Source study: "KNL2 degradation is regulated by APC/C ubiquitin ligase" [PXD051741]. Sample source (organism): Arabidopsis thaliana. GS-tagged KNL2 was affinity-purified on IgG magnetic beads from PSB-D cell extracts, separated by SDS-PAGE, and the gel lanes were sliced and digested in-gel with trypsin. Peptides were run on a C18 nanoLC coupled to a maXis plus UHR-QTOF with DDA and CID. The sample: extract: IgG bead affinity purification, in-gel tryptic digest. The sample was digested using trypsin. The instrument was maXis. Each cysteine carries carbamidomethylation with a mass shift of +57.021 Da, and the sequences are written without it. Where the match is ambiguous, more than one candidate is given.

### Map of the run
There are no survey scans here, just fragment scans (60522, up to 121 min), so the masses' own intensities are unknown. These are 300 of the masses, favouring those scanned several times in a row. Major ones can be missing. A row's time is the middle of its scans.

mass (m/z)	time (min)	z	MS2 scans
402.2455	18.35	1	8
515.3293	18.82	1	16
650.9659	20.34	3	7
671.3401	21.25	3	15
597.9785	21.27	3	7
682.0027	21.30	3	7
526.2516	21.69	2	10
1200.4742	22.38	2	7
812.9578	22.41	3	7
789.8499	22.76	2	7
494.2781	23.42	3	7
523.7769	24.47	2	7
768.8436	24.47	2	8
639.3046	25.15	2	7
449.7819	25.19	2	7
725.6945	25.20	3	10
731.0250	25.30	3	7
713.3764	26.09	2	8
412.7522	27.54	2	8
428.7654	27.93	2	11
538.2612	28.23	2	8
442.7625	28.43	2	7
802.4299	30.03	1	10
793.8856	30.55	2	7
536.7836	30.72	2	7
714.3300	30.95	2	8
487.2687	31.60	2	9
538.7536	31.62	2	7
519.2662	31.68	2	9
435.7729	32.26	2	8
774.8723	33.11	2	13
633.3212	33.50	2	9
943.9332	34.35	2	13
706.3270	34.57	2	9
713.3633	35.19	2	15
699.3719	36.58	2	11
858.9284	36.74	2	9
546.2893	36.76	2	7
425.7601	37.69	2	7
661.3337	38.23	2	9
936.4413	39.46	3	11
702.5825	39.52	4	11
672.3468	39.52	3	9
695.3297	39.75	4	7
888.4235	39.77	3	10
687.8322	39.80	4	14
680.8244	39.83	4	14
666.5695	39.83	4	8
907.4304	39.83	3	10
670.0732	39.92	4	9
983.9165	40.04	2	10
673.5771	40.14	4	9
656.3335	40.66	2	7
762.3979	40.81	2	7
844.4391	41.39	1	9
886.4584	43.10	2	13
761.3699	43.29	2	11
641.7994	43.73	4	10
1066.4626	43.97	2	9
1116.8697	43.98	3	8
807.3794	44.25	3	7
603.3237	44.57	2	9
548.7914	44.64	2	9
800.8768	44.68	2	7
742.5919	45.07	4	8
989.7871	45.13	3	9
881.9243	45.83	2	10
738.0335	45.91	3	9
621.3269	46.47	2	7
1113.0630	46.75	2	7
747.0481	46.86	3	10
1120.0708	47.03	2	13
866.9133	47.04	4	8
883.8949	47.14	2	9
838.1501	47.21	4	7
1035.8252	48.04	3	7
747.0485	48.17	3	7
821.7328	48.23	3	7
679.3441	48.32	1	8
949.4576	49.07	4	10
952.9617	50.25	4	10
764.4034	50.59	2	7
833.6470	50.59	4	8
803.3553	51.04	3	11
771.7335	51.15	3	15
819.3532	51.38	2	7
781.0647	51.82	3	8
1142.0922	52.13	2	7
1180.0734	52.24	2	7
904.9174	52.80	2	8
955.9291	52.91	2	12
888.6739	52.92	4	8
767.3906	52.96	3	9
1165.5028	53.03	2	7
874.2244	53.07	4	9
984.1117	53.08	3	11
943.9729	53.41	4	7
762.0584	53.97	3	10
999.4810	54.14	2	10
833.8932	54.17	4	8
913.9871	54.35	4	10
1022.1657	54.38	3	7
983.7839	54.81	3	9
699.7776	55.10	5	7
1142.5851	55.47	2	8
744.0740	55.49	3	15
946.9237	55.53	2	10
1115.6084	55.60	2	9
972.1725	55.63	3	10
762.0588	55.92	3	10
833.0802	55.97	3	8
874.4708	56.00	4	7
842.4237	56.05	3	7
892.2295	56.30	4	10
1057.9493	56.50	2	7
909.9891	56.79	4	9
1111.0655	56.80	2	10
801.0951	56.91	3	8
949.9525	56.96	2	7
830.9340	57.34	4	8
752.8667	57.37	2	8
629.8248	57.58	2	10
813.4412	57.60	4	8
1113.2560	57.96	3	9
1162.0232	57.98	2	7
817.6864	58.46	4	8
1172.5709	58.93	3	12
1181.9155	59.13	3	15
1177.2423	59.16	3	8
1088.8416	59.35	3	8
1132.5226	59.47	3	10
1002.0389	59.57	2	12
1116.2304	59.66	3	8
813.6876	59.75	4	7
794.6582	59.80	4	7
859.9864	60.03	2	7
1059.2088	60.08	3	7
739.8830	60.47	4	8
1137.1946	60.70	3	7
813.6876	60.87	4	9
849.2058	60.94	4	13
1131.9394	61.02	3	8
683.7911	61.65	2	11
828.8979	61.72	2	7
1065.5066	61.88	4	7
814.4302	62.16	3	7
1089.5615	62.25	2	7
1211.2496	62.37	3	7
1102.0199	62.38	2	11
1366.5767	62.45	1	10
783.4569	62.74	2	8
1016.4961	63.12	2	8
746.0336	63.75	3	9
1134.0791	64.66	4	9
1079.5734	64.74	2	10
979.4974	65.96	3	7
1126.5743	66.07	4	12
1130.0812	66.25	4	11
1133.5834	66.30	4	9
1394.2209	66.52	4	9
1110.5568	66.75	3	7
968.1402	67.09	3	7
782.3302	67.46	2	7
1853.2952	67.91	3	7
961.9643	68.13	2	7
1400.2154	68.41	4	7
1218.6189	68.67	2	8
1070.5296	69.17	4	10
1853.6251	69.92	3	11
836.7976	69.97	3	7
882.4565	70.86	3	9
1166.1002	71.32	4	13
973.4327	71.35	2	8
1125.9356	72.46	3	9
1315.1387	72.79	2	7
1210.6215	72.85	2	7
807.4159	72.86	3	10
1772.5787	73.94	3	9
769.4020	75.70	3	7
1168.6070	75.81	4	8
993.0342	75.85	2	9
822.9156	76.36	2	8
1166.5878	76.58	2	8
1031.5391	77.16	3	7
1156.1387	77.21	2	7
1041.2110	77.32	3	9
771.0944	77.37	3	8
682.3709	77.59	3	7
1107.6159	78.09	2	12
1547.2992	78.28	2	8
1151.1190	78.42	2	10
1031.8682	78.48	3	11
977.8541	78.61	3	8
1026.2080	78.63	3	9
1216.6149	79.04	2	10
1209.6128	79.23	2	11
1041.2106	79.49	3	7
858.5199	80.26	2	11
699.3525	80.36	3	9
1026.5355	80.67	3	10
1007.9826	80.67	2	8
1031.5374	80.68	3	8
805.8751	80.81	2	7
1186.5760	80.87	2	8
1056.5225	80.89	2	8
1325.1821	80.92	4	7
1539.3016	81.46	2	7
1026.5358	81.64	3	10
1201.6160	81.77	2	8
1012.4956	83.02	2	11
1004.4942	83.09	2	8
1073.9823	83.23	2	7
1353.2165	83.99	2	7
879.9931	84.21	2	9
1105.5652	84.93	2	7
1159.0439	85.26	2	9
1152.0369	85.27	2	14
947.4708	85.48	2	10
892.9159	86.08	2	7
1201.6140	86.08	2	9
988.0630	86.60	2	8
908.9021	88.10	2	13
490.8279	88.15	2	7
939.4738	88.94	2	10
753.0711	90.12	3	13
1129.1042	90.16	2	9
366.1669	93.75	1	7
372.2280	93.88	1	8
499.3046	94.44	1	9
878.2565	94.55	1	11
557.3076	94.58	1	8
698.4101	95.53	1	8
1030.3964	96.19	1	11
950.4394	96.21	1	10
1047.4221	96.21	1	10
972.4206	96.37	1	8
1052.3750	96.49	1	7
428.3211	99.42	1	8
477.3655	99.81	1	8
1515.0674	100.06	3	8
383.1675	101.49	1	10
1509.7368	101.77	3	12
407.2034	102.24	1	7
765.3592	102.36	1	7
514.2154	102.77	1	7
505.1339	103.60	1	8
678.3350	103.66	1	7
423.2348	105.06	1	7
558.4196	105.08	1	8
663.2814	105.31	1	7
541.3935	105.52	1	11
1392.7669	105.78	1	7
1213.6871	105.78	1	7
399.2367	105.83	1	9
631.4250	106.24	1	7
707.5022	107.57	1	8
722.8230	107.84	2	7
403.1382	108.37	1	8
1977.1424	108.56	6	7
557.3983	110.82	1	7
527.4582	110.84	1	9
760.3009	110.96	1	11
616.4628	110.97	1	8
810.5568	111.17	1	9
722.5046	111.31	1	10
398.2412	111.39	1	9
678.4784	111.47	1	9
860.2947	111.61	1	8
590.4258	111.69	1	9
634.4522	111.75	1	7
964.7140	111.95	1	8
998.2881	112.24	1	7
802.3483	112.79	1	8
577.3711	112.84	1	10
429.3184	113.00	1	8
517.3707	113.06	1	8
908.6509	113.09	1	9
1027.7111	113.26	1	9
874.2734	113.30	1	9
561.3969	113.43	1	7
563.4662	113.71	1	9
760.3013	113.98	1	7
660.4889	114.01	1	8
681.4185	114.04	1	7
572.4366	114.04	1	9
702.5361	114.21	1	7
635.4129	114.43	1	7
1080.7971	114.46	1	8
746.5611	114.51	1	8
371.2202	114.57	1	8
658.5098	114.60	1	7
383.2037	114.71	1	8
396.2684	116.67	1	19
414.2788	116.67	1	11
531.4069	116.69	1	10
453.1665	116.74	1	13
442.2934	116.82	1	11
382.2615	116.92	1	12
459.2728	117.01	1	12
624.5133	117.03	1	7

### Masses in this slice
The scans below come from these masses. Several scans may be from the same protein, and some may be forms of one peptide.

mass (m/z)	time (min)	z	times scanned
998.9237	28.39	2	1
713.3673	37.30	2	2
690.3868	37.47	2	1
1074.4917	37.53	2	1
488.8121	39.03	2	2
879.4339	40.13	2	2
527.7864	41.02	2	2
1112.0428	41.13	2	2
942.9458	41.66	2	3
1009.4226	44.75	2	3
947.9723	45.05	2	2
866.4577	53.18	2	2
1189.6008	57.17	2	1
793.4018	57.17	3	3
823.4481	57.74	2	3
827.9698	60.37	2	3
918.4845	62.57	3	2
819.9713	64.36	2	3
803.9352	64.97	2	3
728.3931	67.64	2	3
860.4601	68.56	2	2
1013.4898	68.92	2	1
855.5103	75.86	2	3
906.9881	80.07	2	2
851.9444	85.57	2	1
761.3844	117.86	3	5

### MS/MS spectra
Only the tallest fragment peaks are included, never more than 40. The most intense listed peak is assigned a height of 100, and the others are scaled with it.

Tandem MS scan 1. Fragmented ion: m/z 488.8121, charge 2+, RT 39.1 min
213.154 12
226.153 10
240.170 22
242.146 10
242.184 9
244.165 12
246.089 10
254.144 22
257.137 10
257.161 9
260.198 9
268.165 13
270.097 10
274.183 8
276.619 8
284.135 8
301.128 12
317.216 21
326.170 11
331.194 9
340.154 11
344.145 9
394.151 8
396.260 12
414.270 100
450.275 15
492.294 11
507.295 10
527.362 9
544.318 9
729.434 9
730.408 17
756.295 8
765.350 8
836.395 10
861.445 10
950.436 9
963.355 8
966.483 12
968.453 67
Assigned peaks:
260.20 y2 +LK
317.22 y3 +G
414.27 y4 +P
527.36 y5 +L
450.28 b4
396.26 y4-H2O
268.17 int LPG
Top hit: [Gln->pyro-Glu]-QLKPLPGLK
Assignment confidence: confident, 98%
From: Signal recognition particle subunit SRP72 (At1g67680, Q9FXD4)

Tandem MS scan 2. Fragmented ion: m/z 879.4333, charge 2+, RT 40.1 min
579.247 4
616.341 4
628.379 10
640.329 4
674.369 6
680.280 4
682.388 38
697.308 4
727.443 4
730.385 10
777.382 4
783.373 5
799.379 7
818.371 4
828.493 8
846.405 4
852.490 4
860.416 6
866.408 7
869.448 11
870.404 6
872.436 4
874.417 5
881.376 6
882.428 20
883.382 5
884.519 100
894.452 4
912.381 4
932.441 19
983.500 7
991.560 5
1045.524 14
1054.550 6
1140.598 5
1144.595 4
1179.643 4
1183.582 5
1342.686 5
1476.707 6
Assigned peaks:
628.38 y6
727.44 y7 +V
828.49 y8 +T
991.56 y9 +Y
1179.64 y11 +TS
1342.69 y12 +Y
579.25 b5
680.28 b6 +T
912.38 b8-H2O
Top hit: ANTEYTSYTVGSPVIR
Assignment confidence: fairly confident, 90%
From: E3 ubiquitin-protein ligase UPL2 (UPL2, Q8H0T4)

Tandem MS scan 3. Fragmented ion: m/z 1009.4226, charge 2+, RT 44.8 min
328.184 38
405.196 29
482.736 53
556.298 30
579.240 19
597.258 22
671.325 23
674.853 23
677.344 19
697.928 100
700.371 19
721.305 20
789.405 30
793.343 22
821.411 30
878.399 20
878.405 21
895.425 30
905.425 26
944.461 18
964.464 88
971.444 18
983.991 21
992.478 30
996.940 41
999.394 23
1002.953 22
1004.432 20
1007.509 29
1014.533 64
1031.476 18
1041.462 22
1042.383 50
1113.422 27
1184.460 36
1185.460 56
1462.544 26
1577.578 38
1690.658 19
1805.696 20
Assigned peaks:
405.20 y3 +EEK
1042.38 y8
1113.42 y9 +A
1184.46 y10 +A
1462.54 y12 +DY
1577.58 y13 +D
1690.66 y14 +L
1805.70 y15 +D
328.18 b3 +IVD
556.30 b5 +LD
671.33 b6 +D
905.43 b8 +YA
Top hit: IVDLDDYAADDDEYEEK
Assignment confidence: confident, 99%
From: NADPH--cytochrome P450 reductase 2 (ATR2, Q9SUM3)

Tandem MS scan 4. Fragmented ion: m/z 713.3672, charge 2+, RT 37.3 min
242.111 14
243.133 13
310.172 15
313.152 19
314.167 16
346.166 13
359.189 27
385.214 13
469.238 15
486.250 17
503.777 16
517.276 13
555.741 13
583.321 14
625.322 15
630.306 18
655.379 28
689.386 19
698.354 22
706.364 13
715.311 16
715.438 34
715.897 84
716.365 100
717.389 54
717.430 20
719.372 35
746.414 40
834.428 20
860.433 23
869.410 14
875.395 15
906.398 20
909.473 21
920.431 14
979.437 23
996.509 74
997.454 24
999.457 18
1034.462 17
Assigned peaks:
689.39 y6
746.41 y7 +G
909.47 y8 +Y
996.51 y9 +S
625.32 y12-H2O 2+
242.11 b3-H2O
313.15 b4-H2O
1034.46 b11-NH3
Top hit: ASTAVSYGNLSLSR
Assignment confidence: fairly confident, 90%
From: P-loop containing nucleoside triphosphate hydrolases superfamily protein (At2g01460, F4INB5)

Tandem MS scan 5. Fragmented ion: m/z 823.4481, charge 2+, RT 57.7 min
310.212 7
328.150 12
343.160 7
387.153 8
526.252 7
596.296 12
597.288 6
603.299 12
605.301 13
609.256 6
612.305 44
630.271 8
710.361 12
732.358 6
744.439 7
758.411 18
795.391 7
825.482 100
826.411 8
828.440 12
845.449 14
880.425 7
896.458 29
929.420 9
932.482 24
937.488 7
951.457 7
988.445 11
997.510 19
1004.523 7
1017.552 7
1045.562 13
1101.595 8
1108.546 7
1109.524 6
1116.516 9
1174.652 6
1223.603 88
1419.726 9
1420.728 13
Assigned peaks:
896.46 y7
997.51 y8 +T
1223.60 y10 +PE
612.31 y10 2+
1419.73 y12 +PV
710.36 y12 2+
1108.55 y9-H2O
1109.52 y9-NH3
603.30 y10-H2O 2+
310.21 int IPV
328.15 int PET
1420.73 y12 13C
Top hit: LIPVPETPVSQYFR
Assignment confidence: fairly confident, 90%
From: Calcium-transporting ATPase 10, plasma membrane-type (ACA10, Q9SZR1)

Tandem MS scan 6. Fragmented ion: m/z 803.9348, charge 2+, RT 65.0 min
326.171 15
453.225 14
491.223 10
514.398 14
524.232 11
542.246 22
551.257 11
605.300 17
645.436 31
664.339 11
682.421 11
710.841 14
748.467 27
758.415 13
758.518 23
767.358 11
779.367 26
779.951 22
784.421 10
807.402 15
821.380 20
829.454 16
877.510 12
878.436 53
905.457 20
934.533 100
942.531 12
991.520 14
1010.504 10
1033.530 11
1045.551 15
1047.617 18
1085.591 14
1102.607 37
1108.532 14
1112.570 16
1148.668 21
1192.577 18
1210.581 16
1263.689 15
Assigned peaks:
748.47 y6
877.51 y7 +E
934.53 y8 +G
1047.62 y9 +L
1148.67 y10 +T
1263.69 y11 +D
326.17 b3-H2O
542.25 b5-H2O
Top hit: ETIDTLGETFLVLR
Assignment confidence: fairly confident, 90%
From: P-loop containing nucleoside triphosphate hydrolases superfamily protein (At2g01460, F4INB5)

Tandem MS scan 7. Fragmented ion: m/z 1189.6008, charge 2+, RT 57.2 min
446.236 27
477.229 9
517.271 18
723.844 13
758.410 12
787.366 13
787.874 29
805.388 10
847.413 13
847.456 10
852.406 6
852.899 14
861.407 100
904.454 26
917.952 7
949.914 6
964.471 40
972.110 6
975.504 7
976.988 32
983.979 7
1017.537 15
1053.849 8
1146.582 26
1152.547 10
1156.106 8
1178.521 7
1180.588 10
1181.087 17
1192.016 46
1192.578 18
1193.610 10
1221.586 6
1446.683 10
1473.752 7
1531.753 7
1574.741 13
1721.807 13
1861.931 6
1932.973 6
Assigned peaks:
446.24 y4
517.27 y5 +A
758.41 y7 +QL
1146.58 y10 +QLM[Oxidation]
1531.75 y13 +QQE
847.46 b7
975.50 b8 +Q
1473.75 b12
1861.93 b15 +M[Oxidation]QL
1932.97 b16 +A
1180.59 precursor-H2O 2+
1181.09 precursor-NH3 2+
Top hit: SLEYQLLQQEQLM[Oxidation]QLAN[Deamidated]GVR
Assignment confidence: leaning, 75%
From: GYF domain-containing protein (At1g24300, F4I983), if the peptide is right

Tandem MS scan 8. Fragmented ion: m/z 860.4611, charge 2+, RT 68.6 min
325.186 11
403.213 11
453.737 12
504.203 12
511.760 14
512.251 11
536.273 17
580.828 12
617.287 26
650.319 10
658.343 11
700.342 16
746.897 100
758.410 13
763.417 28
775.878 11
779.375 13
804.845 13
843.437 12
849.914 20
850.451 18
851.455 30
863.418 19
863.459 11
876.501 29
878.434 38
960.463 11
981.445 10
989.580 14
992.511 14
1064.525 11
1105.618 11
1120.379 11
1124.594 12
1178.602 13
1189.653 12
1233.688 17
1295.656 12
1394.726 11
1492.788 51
Assigned peaks:
763.42 y7
876.50 y8 +L
989.58 y9 +I
1492.79 y13
746.90 y13 2+
325.19 b3 +QVP
851.46 precursor-H2O 2+
617.29 int PYQDI
Top hit: QVPYQDILSILDSTK
Assignment confidence: fairly confident, 90%
From: P-loop containing nucleoside triphosphate hydrolases superfamily protein (At2g01460, F4INB5)

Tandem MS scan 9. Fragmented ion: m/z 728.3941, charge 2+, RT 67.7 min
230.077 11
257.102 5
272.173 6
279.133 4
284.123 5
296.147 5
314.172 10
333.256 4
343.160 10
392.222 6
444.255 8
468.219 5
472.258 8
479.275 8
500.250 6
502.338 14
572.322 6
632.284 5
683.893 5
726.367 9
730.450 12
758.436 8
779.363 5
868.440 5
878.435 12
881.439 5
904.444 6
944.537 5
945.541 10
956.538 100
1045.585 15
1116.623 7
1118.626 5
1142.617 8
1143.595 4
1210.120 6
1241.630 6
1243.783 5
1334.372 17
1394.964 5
Assigned peaks:
502.34 y4
730.45 y6 +LD
956.54 y8 +PE
1142.62 y9 +W
314.17 b3 +EAL
500.25 b4 +W
472.26 a4
Top hit: EALWPELDTILR
Assignment confidence: fairly confident, 90%
From: NADPH--cytochrome P450 reductase 2 (ATR2, Q9SUM3)

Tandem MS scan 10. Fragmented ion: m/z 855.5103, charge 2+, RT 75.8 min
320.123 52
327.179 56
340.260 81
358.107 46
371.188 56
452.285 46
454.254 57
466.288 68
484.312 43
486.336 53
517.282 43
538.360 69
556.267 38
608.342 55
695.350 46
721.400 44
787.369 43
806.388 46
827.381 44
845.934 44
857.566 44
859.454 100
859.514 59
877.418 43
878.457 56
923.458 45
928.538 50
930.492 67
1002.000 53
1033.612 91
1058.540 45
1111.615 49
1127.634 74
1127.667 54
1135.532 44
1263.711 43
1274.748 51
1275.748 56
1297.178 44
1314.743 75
Assigned peaks:
928.54 y8
1127.63 y10 +QA
484.31 b5
Top hit: GLLLSVQAIQALLENK
Assignment confidence: tentative, 60%
From: P-loop containing nucleoside triphosphate hydrolases superfamily protein (At2g01460, F4INB5), if the peptide is right

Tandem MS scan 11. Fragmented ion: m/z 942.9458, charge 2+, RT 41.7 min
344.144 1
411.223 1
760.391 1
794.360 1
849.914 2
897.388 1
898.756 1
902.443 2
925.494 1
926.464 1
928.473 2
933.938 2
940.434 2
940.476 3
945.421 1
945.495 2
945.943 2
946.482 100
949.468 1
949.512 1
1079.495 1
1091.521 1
Assigned peaks:
1091.52 y11
344.14 b3 +[Acetyl]-SDV
794.36 b7
1079.50 b10 +AVD
946.48 b9-H2O
933.94 precursor-H2O 2+
Top hit: [Acetyl]-SDVIAEHAVDTSVEGDAK
Assignment confidence: tentative, 60%
From: tRNA-dihydrouridine(47) synthase [NAD(P)(+)]-like (At4g38890, Q9T0J6), if the peptide is right

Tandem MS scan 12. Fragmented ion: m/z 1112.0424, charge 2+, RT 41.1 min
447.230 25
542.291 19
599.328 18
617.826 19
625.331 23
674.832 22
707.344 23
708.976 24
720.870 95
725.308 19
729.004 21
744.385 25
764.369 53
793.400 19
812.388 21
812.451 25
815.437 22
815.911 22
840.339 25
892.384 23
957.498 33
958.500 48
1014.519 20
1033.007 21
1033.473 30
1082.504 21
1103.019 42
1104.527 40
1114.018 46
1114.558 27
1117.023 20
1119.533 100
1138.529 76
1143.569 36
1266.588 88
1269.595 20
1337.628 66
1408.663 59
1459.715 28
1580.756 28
Assigned peaks:
447.23 y5
707.34 y7 +PY
764.37 y8 +G
1138.53 y12
1266.59 y14 +GA
1337.63 y15 +A
1408.66 y16 +A
1580.76 y18 +TA
542.29 b5
744.39 b7 +TT
957.50 b10 +AAA
1014.52 b11 +G
1459.72 b16
625.33 b6-H2O
Top hit: NLVQSTTAAAGAGGM[Oxidation]LGPYSGGAR
Assignment confidence: fairly confident, 90%
From: Splicing factor, CC1-like protein (At2g16940, F4ILE1)

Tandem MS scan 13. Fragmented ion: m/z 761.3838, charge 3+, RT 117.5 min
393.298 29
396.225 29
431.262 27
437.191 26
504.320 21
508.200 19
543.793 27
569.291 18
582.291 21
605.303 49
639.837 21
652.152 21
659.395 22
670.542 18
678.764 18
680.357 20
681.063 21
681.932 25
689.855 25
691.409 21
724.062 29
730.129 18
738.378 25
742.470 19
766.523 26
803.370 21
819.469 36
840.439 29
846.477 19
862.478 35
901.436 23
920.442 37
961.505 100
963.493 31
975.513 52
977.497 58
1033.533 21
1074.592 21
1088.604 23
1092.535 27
Assigned peaks: none made
Top hit: unknown

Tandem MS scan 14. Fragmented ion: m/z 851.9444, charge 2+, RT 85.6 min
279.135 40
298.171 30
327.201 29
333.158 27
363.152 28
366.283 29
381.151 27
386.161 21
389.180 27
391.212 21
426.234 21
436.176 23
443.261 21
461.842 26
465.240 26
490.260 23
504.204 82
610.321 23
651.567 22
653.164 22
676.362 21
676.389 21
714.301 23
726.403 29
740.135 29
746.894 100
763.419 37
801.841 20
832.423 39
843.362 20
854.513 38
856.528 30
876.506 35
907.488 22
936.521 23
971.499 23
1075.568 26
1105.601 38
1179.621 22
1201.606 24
Compared with scan 8, this peptide measures about 17.03 Da lighter. Recurring here: scan 8's y7, y8 and y13 2+.
Assigned peaks:
676.39 y6
763.42 y7 +S
876.51 y8 +L
746.89 y13 2+
714.30 b6
Top hit: [Gln->pyro-Glu]-QVPYQDILSILDSTK
Assignment confidence: fairly confident, 90%
From: P-loop containing nucleoside triphosphate hydrolases superfamily protein (At2g01460, F4INB5)

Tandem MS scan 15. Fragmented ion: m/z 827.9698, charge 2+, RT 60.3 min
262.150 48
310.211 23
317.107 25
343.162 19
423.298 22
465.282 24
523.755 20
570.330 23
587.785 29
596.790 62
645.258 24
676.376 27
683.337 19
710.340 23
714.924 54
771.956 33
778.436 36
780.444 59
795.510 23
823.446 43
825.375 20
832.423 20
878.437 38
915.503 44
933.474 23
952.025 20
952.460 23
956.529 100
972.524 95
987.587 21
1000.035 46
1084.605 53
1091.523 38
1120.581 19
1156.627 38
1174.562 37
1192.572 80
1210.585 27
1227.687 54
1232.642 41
Assigned peaks:
915.50 y9
972.52 y10 +G
1232.64 y12 +M[Oxidation]I
778.44 y15 2+ +PII
310.21 b3 +VPI
423.30 b4 +I
570.33 b5 +M[Oxidation]
Top hit: VPIIM[Oxidation]IGPGTGLAPFR
Assignment confidence: fairly confident, 90%
From: NADPH--cytochrome P450 reductase 2 (ATR2, Q9SUM3)

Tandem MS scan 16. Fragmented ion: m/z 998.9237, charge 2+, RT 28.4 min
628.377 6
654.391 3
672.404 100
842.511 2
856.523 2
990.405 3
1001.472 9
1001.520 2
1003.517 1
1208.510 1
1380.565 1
Assigned peaks:
990.41 y8
1208.51 b11
Top hit: STQNETQAFSNM[Oxidation]YAM[Oxidation]NK
Assignment confidence: tentative, 60%
From: GYF domain-containing protein (At1g24300, F4I983), if the peptide is right

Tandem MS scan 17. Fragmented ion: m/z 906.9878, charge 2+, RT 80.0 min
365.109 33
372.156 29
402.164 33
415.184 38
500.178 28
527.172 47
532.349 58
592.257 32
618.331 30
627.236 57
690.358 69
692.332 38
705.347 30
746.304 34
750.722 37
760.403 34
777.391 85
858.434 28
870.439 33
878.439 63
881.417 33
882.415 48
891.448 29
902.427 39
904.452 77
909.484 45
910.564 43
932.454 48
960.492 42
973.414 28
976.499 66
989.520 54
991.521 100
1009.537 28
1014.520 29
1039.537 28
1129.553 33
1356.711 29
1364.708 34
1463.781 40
Assigned peaks: none made
Top hit: unknown

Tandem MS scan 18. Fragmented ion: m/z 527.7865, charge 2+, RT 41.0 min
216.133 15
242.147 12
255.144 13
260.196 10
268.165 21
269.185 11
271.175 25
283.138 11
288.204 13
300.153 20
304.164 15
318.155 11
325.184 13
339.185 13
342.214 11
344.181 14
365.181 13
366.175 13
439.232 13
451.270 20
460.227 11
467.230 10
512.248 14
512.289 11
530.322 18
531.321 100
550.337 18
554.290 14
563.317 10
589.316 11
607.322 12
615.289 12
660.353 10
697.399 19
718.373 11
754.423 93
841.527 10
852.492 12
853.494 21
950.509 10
Assigned peaks:
288.20 y2 +LR
451.27 y3 +Y
550.34 y4 +V
697.40 y5 +F
754.42 y6 +G
853.49 y7 +V
271.18 y2-NH3
283.14 b3-H2O
304.16 int VGF
467.23 int GFVY
Top hit: NSVGFVYLR
Assignment confidence: confident, 99%
From: Splicing factor, CC1-like protein (At2g16940, F4ILE1)

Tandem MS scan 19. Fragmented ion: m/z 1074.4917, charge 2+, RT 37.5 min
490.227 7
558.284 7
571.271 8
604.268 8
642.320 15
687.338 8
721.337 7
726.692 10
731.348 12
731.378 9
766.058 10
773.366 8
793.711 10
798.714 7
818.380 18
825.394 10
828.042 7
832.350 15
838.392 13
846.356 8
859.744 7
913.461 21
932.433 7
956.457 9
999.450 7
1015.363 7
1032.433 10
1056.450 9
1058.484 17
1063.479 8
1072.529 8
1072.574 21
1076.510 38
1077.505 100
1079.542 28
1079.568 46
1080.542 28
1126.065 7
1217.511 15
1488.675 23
Assigned peaks:
490.23 y4
604.27 y6 +GG
832.35 y10
1032.43 y12 +EA
1217.51 y14 +NA
1488.68 y17 +ASI
731.35 b8
818.38 b9 +S
571.27 b6-H2O
642.32 b7-H2O
913.46 b10-H2O
Top hit: [Acetyl]-AATTTTAASINAEAGGGGGGAEDR
Assignment confidence: fairly confident, 90%
From: Exocyst subunit Exo70 family protein (EXO70F1, F4K8Y6)

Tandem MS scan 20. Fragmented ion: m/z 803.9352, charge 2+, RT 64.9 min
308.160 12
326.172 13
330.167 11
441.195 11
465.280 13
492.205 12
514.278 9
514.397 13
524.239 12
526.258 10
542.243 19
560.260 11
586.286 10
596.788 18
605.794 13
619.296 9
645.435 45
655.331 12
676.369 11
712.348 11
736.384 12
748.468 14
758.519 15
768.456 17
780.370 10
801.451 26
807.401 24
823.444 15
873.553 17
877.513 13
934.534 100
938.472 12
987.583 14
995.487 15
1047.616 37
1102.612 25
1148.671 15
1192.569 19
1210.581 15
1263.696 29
Same precursor as scan 6 and at about the same time. The peaks in common include scan 6's y6, y7, y8, y9, y10 and y11.
Assigned peaks:
748.47 y6
877.51 y7 +E
934.53 y8 +G
1047.62 y9 +L
1148.67 y10 +T
1263.70 y11 +D
560.26 b5
326.17 b3-H2O
441.20 b4-H2O
542.24 b5-H2O
655.33 b6-H2O
712.35 b7-H2O
330.17 int TID
Top hit: ETIDTLGETFLVLR
Assignment confidence: fairly confident, 90%
From: P-loop containing nucleoside triphosphate hydrolases superfamily protein (At2g01460, F4INB5)

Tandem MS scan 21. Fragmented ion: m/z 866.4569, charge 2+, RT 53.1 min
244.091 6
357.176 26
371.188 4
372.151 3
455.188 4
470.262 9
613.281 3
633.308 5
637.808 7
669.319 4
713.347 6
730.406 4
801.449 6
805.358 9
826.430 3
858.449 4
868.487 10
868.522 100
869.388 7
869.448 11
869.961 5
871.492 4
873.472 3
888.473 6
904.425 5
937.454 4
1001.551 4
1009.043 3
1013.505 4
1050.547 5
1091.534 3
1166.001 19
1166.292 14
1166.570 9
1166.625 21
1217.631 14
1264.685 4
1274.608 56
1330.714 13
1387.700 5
Assigned peaks:
730.41 y7
801.45 y8 +A
888.47 y9 +S
1001.55 y10 +L
1217.63 y12 +SE
1330.71 y13 +I
713.35 b8-H2O
826.43 b9-H2O
Top hit: GSASVISELSAANADVLK
Assignment confidence: fairly confident, 90%
From: E3 ubiquitin-protein ligase UPL2 (UPL2, Q8H0T4)

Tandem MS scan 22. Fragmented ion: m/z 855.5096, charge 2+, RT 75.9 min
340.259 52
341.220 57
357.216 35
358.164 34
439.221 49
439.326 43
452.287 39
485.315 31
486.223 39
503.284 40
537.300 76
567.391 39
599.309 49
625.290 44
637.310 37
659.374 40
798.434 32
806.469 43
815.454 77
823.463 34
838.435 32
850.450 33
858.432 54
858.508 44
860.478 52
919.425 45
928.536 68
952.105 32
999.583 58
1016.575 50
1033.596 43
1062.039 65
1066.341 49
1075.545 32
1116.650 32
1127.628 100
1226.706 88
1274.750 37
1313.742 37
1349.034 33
Assigned peaks:
503.28 y4
815.45 y7 +QAL
928.54 y8 +I
999.58 y9 +A
1127.63 y10 +Q
1226.71 y11 +V
1313.74 y12 +S
798.43 y7-NH3
340.26 int LLL
Top hit: GLLLSVQAIQALLENK
Assignment confidence: fairly confident, 90%
From: P-loop containing nucleoside triphosphate hydrolases superfamily protein (At2g01460, F4INB5)

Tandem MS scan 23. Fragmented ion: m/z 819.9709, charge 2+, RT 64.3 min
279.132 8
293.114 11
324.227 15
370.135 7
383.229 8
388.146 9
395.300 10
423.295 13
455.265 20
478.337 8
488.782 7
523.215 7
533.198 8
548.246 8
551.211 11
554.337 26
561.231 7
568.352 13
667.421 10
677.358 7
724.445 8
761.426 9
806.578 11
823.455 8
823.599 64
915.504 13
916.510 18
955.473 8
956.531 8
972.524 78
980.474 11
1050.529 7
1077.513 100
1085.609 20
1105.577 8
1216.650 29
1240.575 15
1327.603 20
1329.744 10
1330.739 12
Against scan 15, this peptide measures about 16.00 Da lighter. Shared peaks include scan 15's b4, y9 and y10. Moved by the same mass: scan 15's b5 to 554.34, y12 to 1216.65.
Assigned peaks:
761.43 y7
915.50 y9 +PG
972.52 y10 +G
1085.61 y11 +I
1216.65 y12 +M
1329.74 y13 +I
423.30 b4
554.34 b5 +M
667.42 b6 +I
724.45 b7 +G
395.30 a4
324.23 int PII
455.27 int PIIM
568.35 int PIIMI
1330.74 y13 13C
Top hit: VPIIMIGPGTGLAPFR
Assignment confidence: fairly confident, 90%
From: NADPH--cytochrome P450 reductase 2 (ATR2, Q9SUM3)

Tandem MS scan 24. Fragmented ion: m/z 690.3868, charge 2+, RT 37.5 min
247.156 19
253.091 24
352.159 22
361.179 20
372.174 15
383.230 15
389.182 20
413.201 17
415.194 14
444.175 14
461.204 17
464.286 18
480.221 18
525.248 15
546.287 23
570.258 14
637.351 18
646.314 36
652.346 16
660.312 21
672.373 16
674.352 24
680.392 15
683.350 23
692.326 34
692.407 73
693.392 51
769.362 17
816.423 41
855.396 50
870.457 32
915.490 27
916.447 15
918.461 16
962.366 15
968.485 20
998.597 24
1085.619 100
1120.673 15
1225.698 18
Assigned peaks:
646.31 y8
816.42 y10 +GI
915.49 y11 +V
464.29 b5
Top hit: GPPVIVGIGGPSGSGK with an M+1 precursor
Assignment confidence: tentative, 60%
From: P-loop containing nucleoside triphosphate hydrolases superfamily protein (At2g01460, F4INB5), if the peptide is right

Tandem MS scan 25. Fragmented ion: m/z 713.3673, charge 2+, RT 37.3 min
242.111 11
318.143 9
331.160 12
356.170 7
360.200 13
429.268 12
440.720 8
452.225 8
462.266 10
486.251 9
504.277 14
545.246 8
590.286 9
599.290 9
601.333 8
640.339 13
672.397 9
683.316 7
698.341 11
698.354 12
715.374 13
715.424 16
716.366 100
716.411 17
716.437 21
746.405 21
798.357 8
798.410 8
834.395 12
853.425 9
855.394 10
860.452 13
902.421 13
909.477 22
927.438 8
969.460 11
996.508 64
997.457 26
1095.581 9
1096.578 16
Assigned peaks:
462.27 y4
909.48 y8
996.51 y9 +S
1095.58 y10 +V
331.16 b4
242.11 b3-H2O
Top hit: ASTAVSYGNLSLSR
Assignment confidence: fairly confident, 90%
From: P-loop containing nucleoside triphosphate hydrolases superfamily protein (At2g01460, F4INB5)

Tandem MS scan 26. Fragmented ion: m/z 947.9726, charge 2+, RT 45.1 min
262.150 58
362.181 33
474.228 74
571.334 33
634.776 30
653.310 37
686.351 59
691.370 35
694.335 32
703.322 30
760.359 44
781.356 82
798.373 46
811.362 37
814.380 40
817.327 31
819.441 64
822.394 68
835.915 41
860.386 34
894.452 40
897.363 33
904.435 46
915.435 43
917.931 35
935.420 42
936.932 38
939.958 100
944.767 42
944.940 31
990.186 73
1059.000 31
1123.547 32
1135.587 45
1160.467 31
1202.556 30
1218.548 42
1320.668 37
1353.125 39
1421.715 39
Assigned peaks:
262.15 y2 +SR
474.23 y4 +PD
760.36 y7 +GQT
835.92 y14 2+
362.18 b3 +[Gln->pyro-Glu]-QLH
653.31 b5 +YQ
781.36 b6 +Q
894.45 b7 +I
1135.59 b9 +LQ
1320.67 b11 +GQ
1421.72 b12 +T
Top hit: [Gln->pyro-Glu]-QLHYQQILQGQTPDSR
Assignment confidence: confident, 99%
From: GYF domain-containing protein (At1g24300, F4I983)

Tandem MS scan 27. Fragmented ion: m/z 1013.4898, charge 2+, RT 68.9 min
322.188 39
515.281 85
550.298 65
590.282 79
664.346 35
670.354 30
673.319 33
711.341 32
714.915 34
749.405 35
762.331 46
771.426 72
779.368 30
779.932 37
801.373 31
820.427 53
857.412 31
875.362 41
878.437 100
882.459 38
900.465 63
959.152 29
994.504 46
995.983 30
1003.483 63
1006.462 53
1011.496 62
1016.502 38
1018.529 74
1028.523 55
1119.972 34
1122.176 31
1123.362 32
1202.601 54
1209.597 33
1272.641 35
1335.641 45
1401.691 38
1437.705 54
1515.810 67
Assigned peaks:
322.19 y2 +FR
550.30 y4 +DL
1335.64 y11
590.28 b5
673.32 b6-H2O
801.37 b7-H2O
Top hit: AFEELTQDVDQSIDLFR
Assignment confidence: fairly confident, 90%
From: U-box domain-containing protein 4 (PUB4, O22193)

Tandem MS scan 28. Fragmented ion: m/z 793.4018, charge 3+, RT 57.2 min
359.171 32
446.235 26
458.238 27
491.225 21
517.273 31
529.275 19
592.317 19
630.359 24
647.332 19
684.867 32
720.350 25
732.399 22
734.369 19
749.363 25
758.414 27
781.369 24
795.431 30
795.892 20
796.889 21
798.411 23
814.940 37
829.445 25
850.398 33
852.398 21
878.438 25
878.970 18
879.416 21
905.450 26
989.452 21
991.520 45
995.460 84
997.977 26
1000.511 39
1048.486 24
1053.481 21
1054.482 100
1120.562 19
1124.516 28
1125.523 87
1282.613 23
Assigned peaks:
446.24 y4
517.27 y5 +A
630.36 y6 +L
758.41 y7 +Q
905.45 y8 +M[Oxidation]
734.37 b6
829.45 b7-H2O
Top hit: SLEYQLLQQEQLM[Oxidation]QLAN[Deamidated]GVR
Assignment confidence: fairly confident, 85%
From: GYF domain-containing protein (At1g24300, F4I983)

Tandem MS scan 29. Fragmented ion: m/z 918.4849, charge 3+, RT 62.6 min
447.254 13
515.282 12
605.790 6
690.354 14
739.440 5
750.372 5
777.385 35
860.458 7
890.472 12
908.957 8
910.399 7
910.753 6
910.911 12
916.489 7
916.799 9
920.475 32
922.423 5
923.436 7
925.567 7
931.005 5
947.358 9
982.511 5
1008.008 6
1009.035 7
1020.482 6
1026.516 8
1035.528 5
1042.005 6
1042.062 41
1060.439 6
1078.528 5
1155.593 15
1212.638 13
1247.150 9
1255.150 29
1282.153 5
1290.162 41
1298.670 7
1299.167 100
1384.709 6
Assigned peaks:
908.96 y18 2+
1008.01 y20 2+ +PT
739.44 b8
1212.64 y11-NH3
Top hit: VTGIASPLPTPGGGDFGIGQEQIVSISR
Assignment confidence: tentative, 60%
From: Calcium-transporting ATPase 10, plasma membrane-type (ACA10, Q9SZR1), if the peptide is right

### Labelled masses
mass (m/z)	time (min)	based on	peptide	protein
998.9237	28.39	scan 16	STQNETQAFSNM[Oxidation]YAM[Oxidation]NK (uncertain)	GYF domain-containing protein (F4I983), if the peptide is right
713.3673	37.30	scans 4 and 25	ASTAVSYGNLSLSR	P-loop containing nucleoside triphosphate hydrolases superfamily protein (F4INB5)
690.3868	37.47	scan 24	GPPVIVGIGGPSGSGK with an M+1 precursor (uncertain)	P-loop containing nucleoside triphosphate hydrolases superfamily protein (F4INB5), if the peptide is right
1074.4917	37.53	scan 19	[Acetyl]-AATTTTAASINAEAGGGGGGAEDR	EXO70F1
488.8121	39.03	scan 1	[Gln->pyro-Glu]-QLKPLPGLK	Signal recognition particle subunit SRP72 (Q9FXD4)
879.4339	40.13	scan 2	ANTEYTSYTVGSPVIR	UPL2
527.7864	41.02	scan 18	NSVGFVYLR	Splicing factor, CC1-like protein (F4ILE1)
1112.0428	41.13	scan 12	NLVQSTTAAAGAGGM[Oxidation]LGPYSGGAR	Splicing factor, CC1-like protein (F4ILE1)
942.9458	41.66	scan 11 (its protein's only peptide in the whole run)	[Acetyl]-SDVIAEHAVDTSVEGDAK (uncertain)	At4g38890, if the peptide is right (rests on one peptide)
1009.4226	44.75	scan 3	IVDLDDYAADDDEYEEK	ATR2
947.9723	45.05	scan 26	[Gln->pyro-Glu]-QLHYQQILQGQTPDSR	GYF domain-containing protein (F4I983)
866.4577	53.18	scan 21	GSASVISELSAANADVLK	UPL2
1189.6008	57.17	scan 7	SLEYQLLQQEQLM[Oxidation]QLAN[Deamidated]GVR (uncertain)	GYF domain-containing protein (F4I983), if the peptide is right
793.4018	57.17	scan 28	SLEYQLLQQEQLM[Oxidation]QLAN[Deamidated]GVR	GYF domain-containing protein (F4I983)
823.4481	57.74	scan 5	LIPVPETPVSQYFR	ACA10
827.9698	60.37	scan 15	VPIIM[Oxidation]IGPGTGLAPFR	ATR2
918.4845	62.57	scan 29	VTGIASPLPTPGGGDFGIGQEQIVSISR (uncertain)	ACA10, if the peptide is right
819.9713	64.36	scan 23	VPIIMIGPGTGLAPFR	ATR2
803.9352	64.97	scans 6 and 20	ETIDTLGETFLVLR	P-loop containing nucleoside triphosphate hydrolases superfamily protein (F4INB5)
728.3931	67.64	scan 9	EALWPELDTILR	ATR2
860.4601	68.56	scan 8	QVPYQDILSILDSTK	P-loop containing nucleoside triphosphate hydrolases superfamily protein (F4INB5)
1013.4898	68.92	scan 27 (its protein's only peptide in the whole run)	AFEELTQDVDQSIDLFR	PUB4 (rests on one peptide)
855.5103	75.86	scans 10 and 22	GLLLSVQAIQALLENK	P-loop containing nucleoside triphosphate hydrolases superfamily protein (F4INB5)
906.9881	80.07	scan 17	no label	-
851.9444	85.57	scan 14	[Gln->pyro-Glu]-QVPYQDILSILDSTK	P-loop containing nucleoside triphosphate hydrolases superfamily protein (F4INB5)
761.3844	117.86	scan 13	no label	-

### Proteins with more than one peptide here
- Scans 2 and 21: 2 peptides of E3 ubiquitin-protein ligase UPL2 (UPL2, Q8H0T4). These scans cover residues 845-862 and 3548-3563 of its 3658 residues.
- Scans 3, 9, 15 and 23: 3 peptides of NADPH--cytochrome P450 reductase 2 (ATR2, Q9SUM3). These scans cover residues 138-154, 252-263 and 561-576 of its 711 residues.
- Scans 4, 6, 8, 14, 20, 22 and 25: 4 peptides of P-loop containing nucleoside triphosphate hydrolases superfamily protein (At2g01460, F4INB5). These scans cover residues 333-360, 507-522 and 716-730 of its 955 residues. Scans 10 and 24 may belong here too.
- Scans 12 and 18: 2 peptides of Splicing factor, CC1-like protein (At2g16940, F4ILE1). These scans cover residues 311-334 and 558-566 of its 610 residues.
- Scans 26 and 28: 2 peptides of GYF domain-containing protein (At1g24300, F4I983). These scans cover residues 847-862 and 953-972 of its 1495 residues. Scans 7 and 16 may belong here too.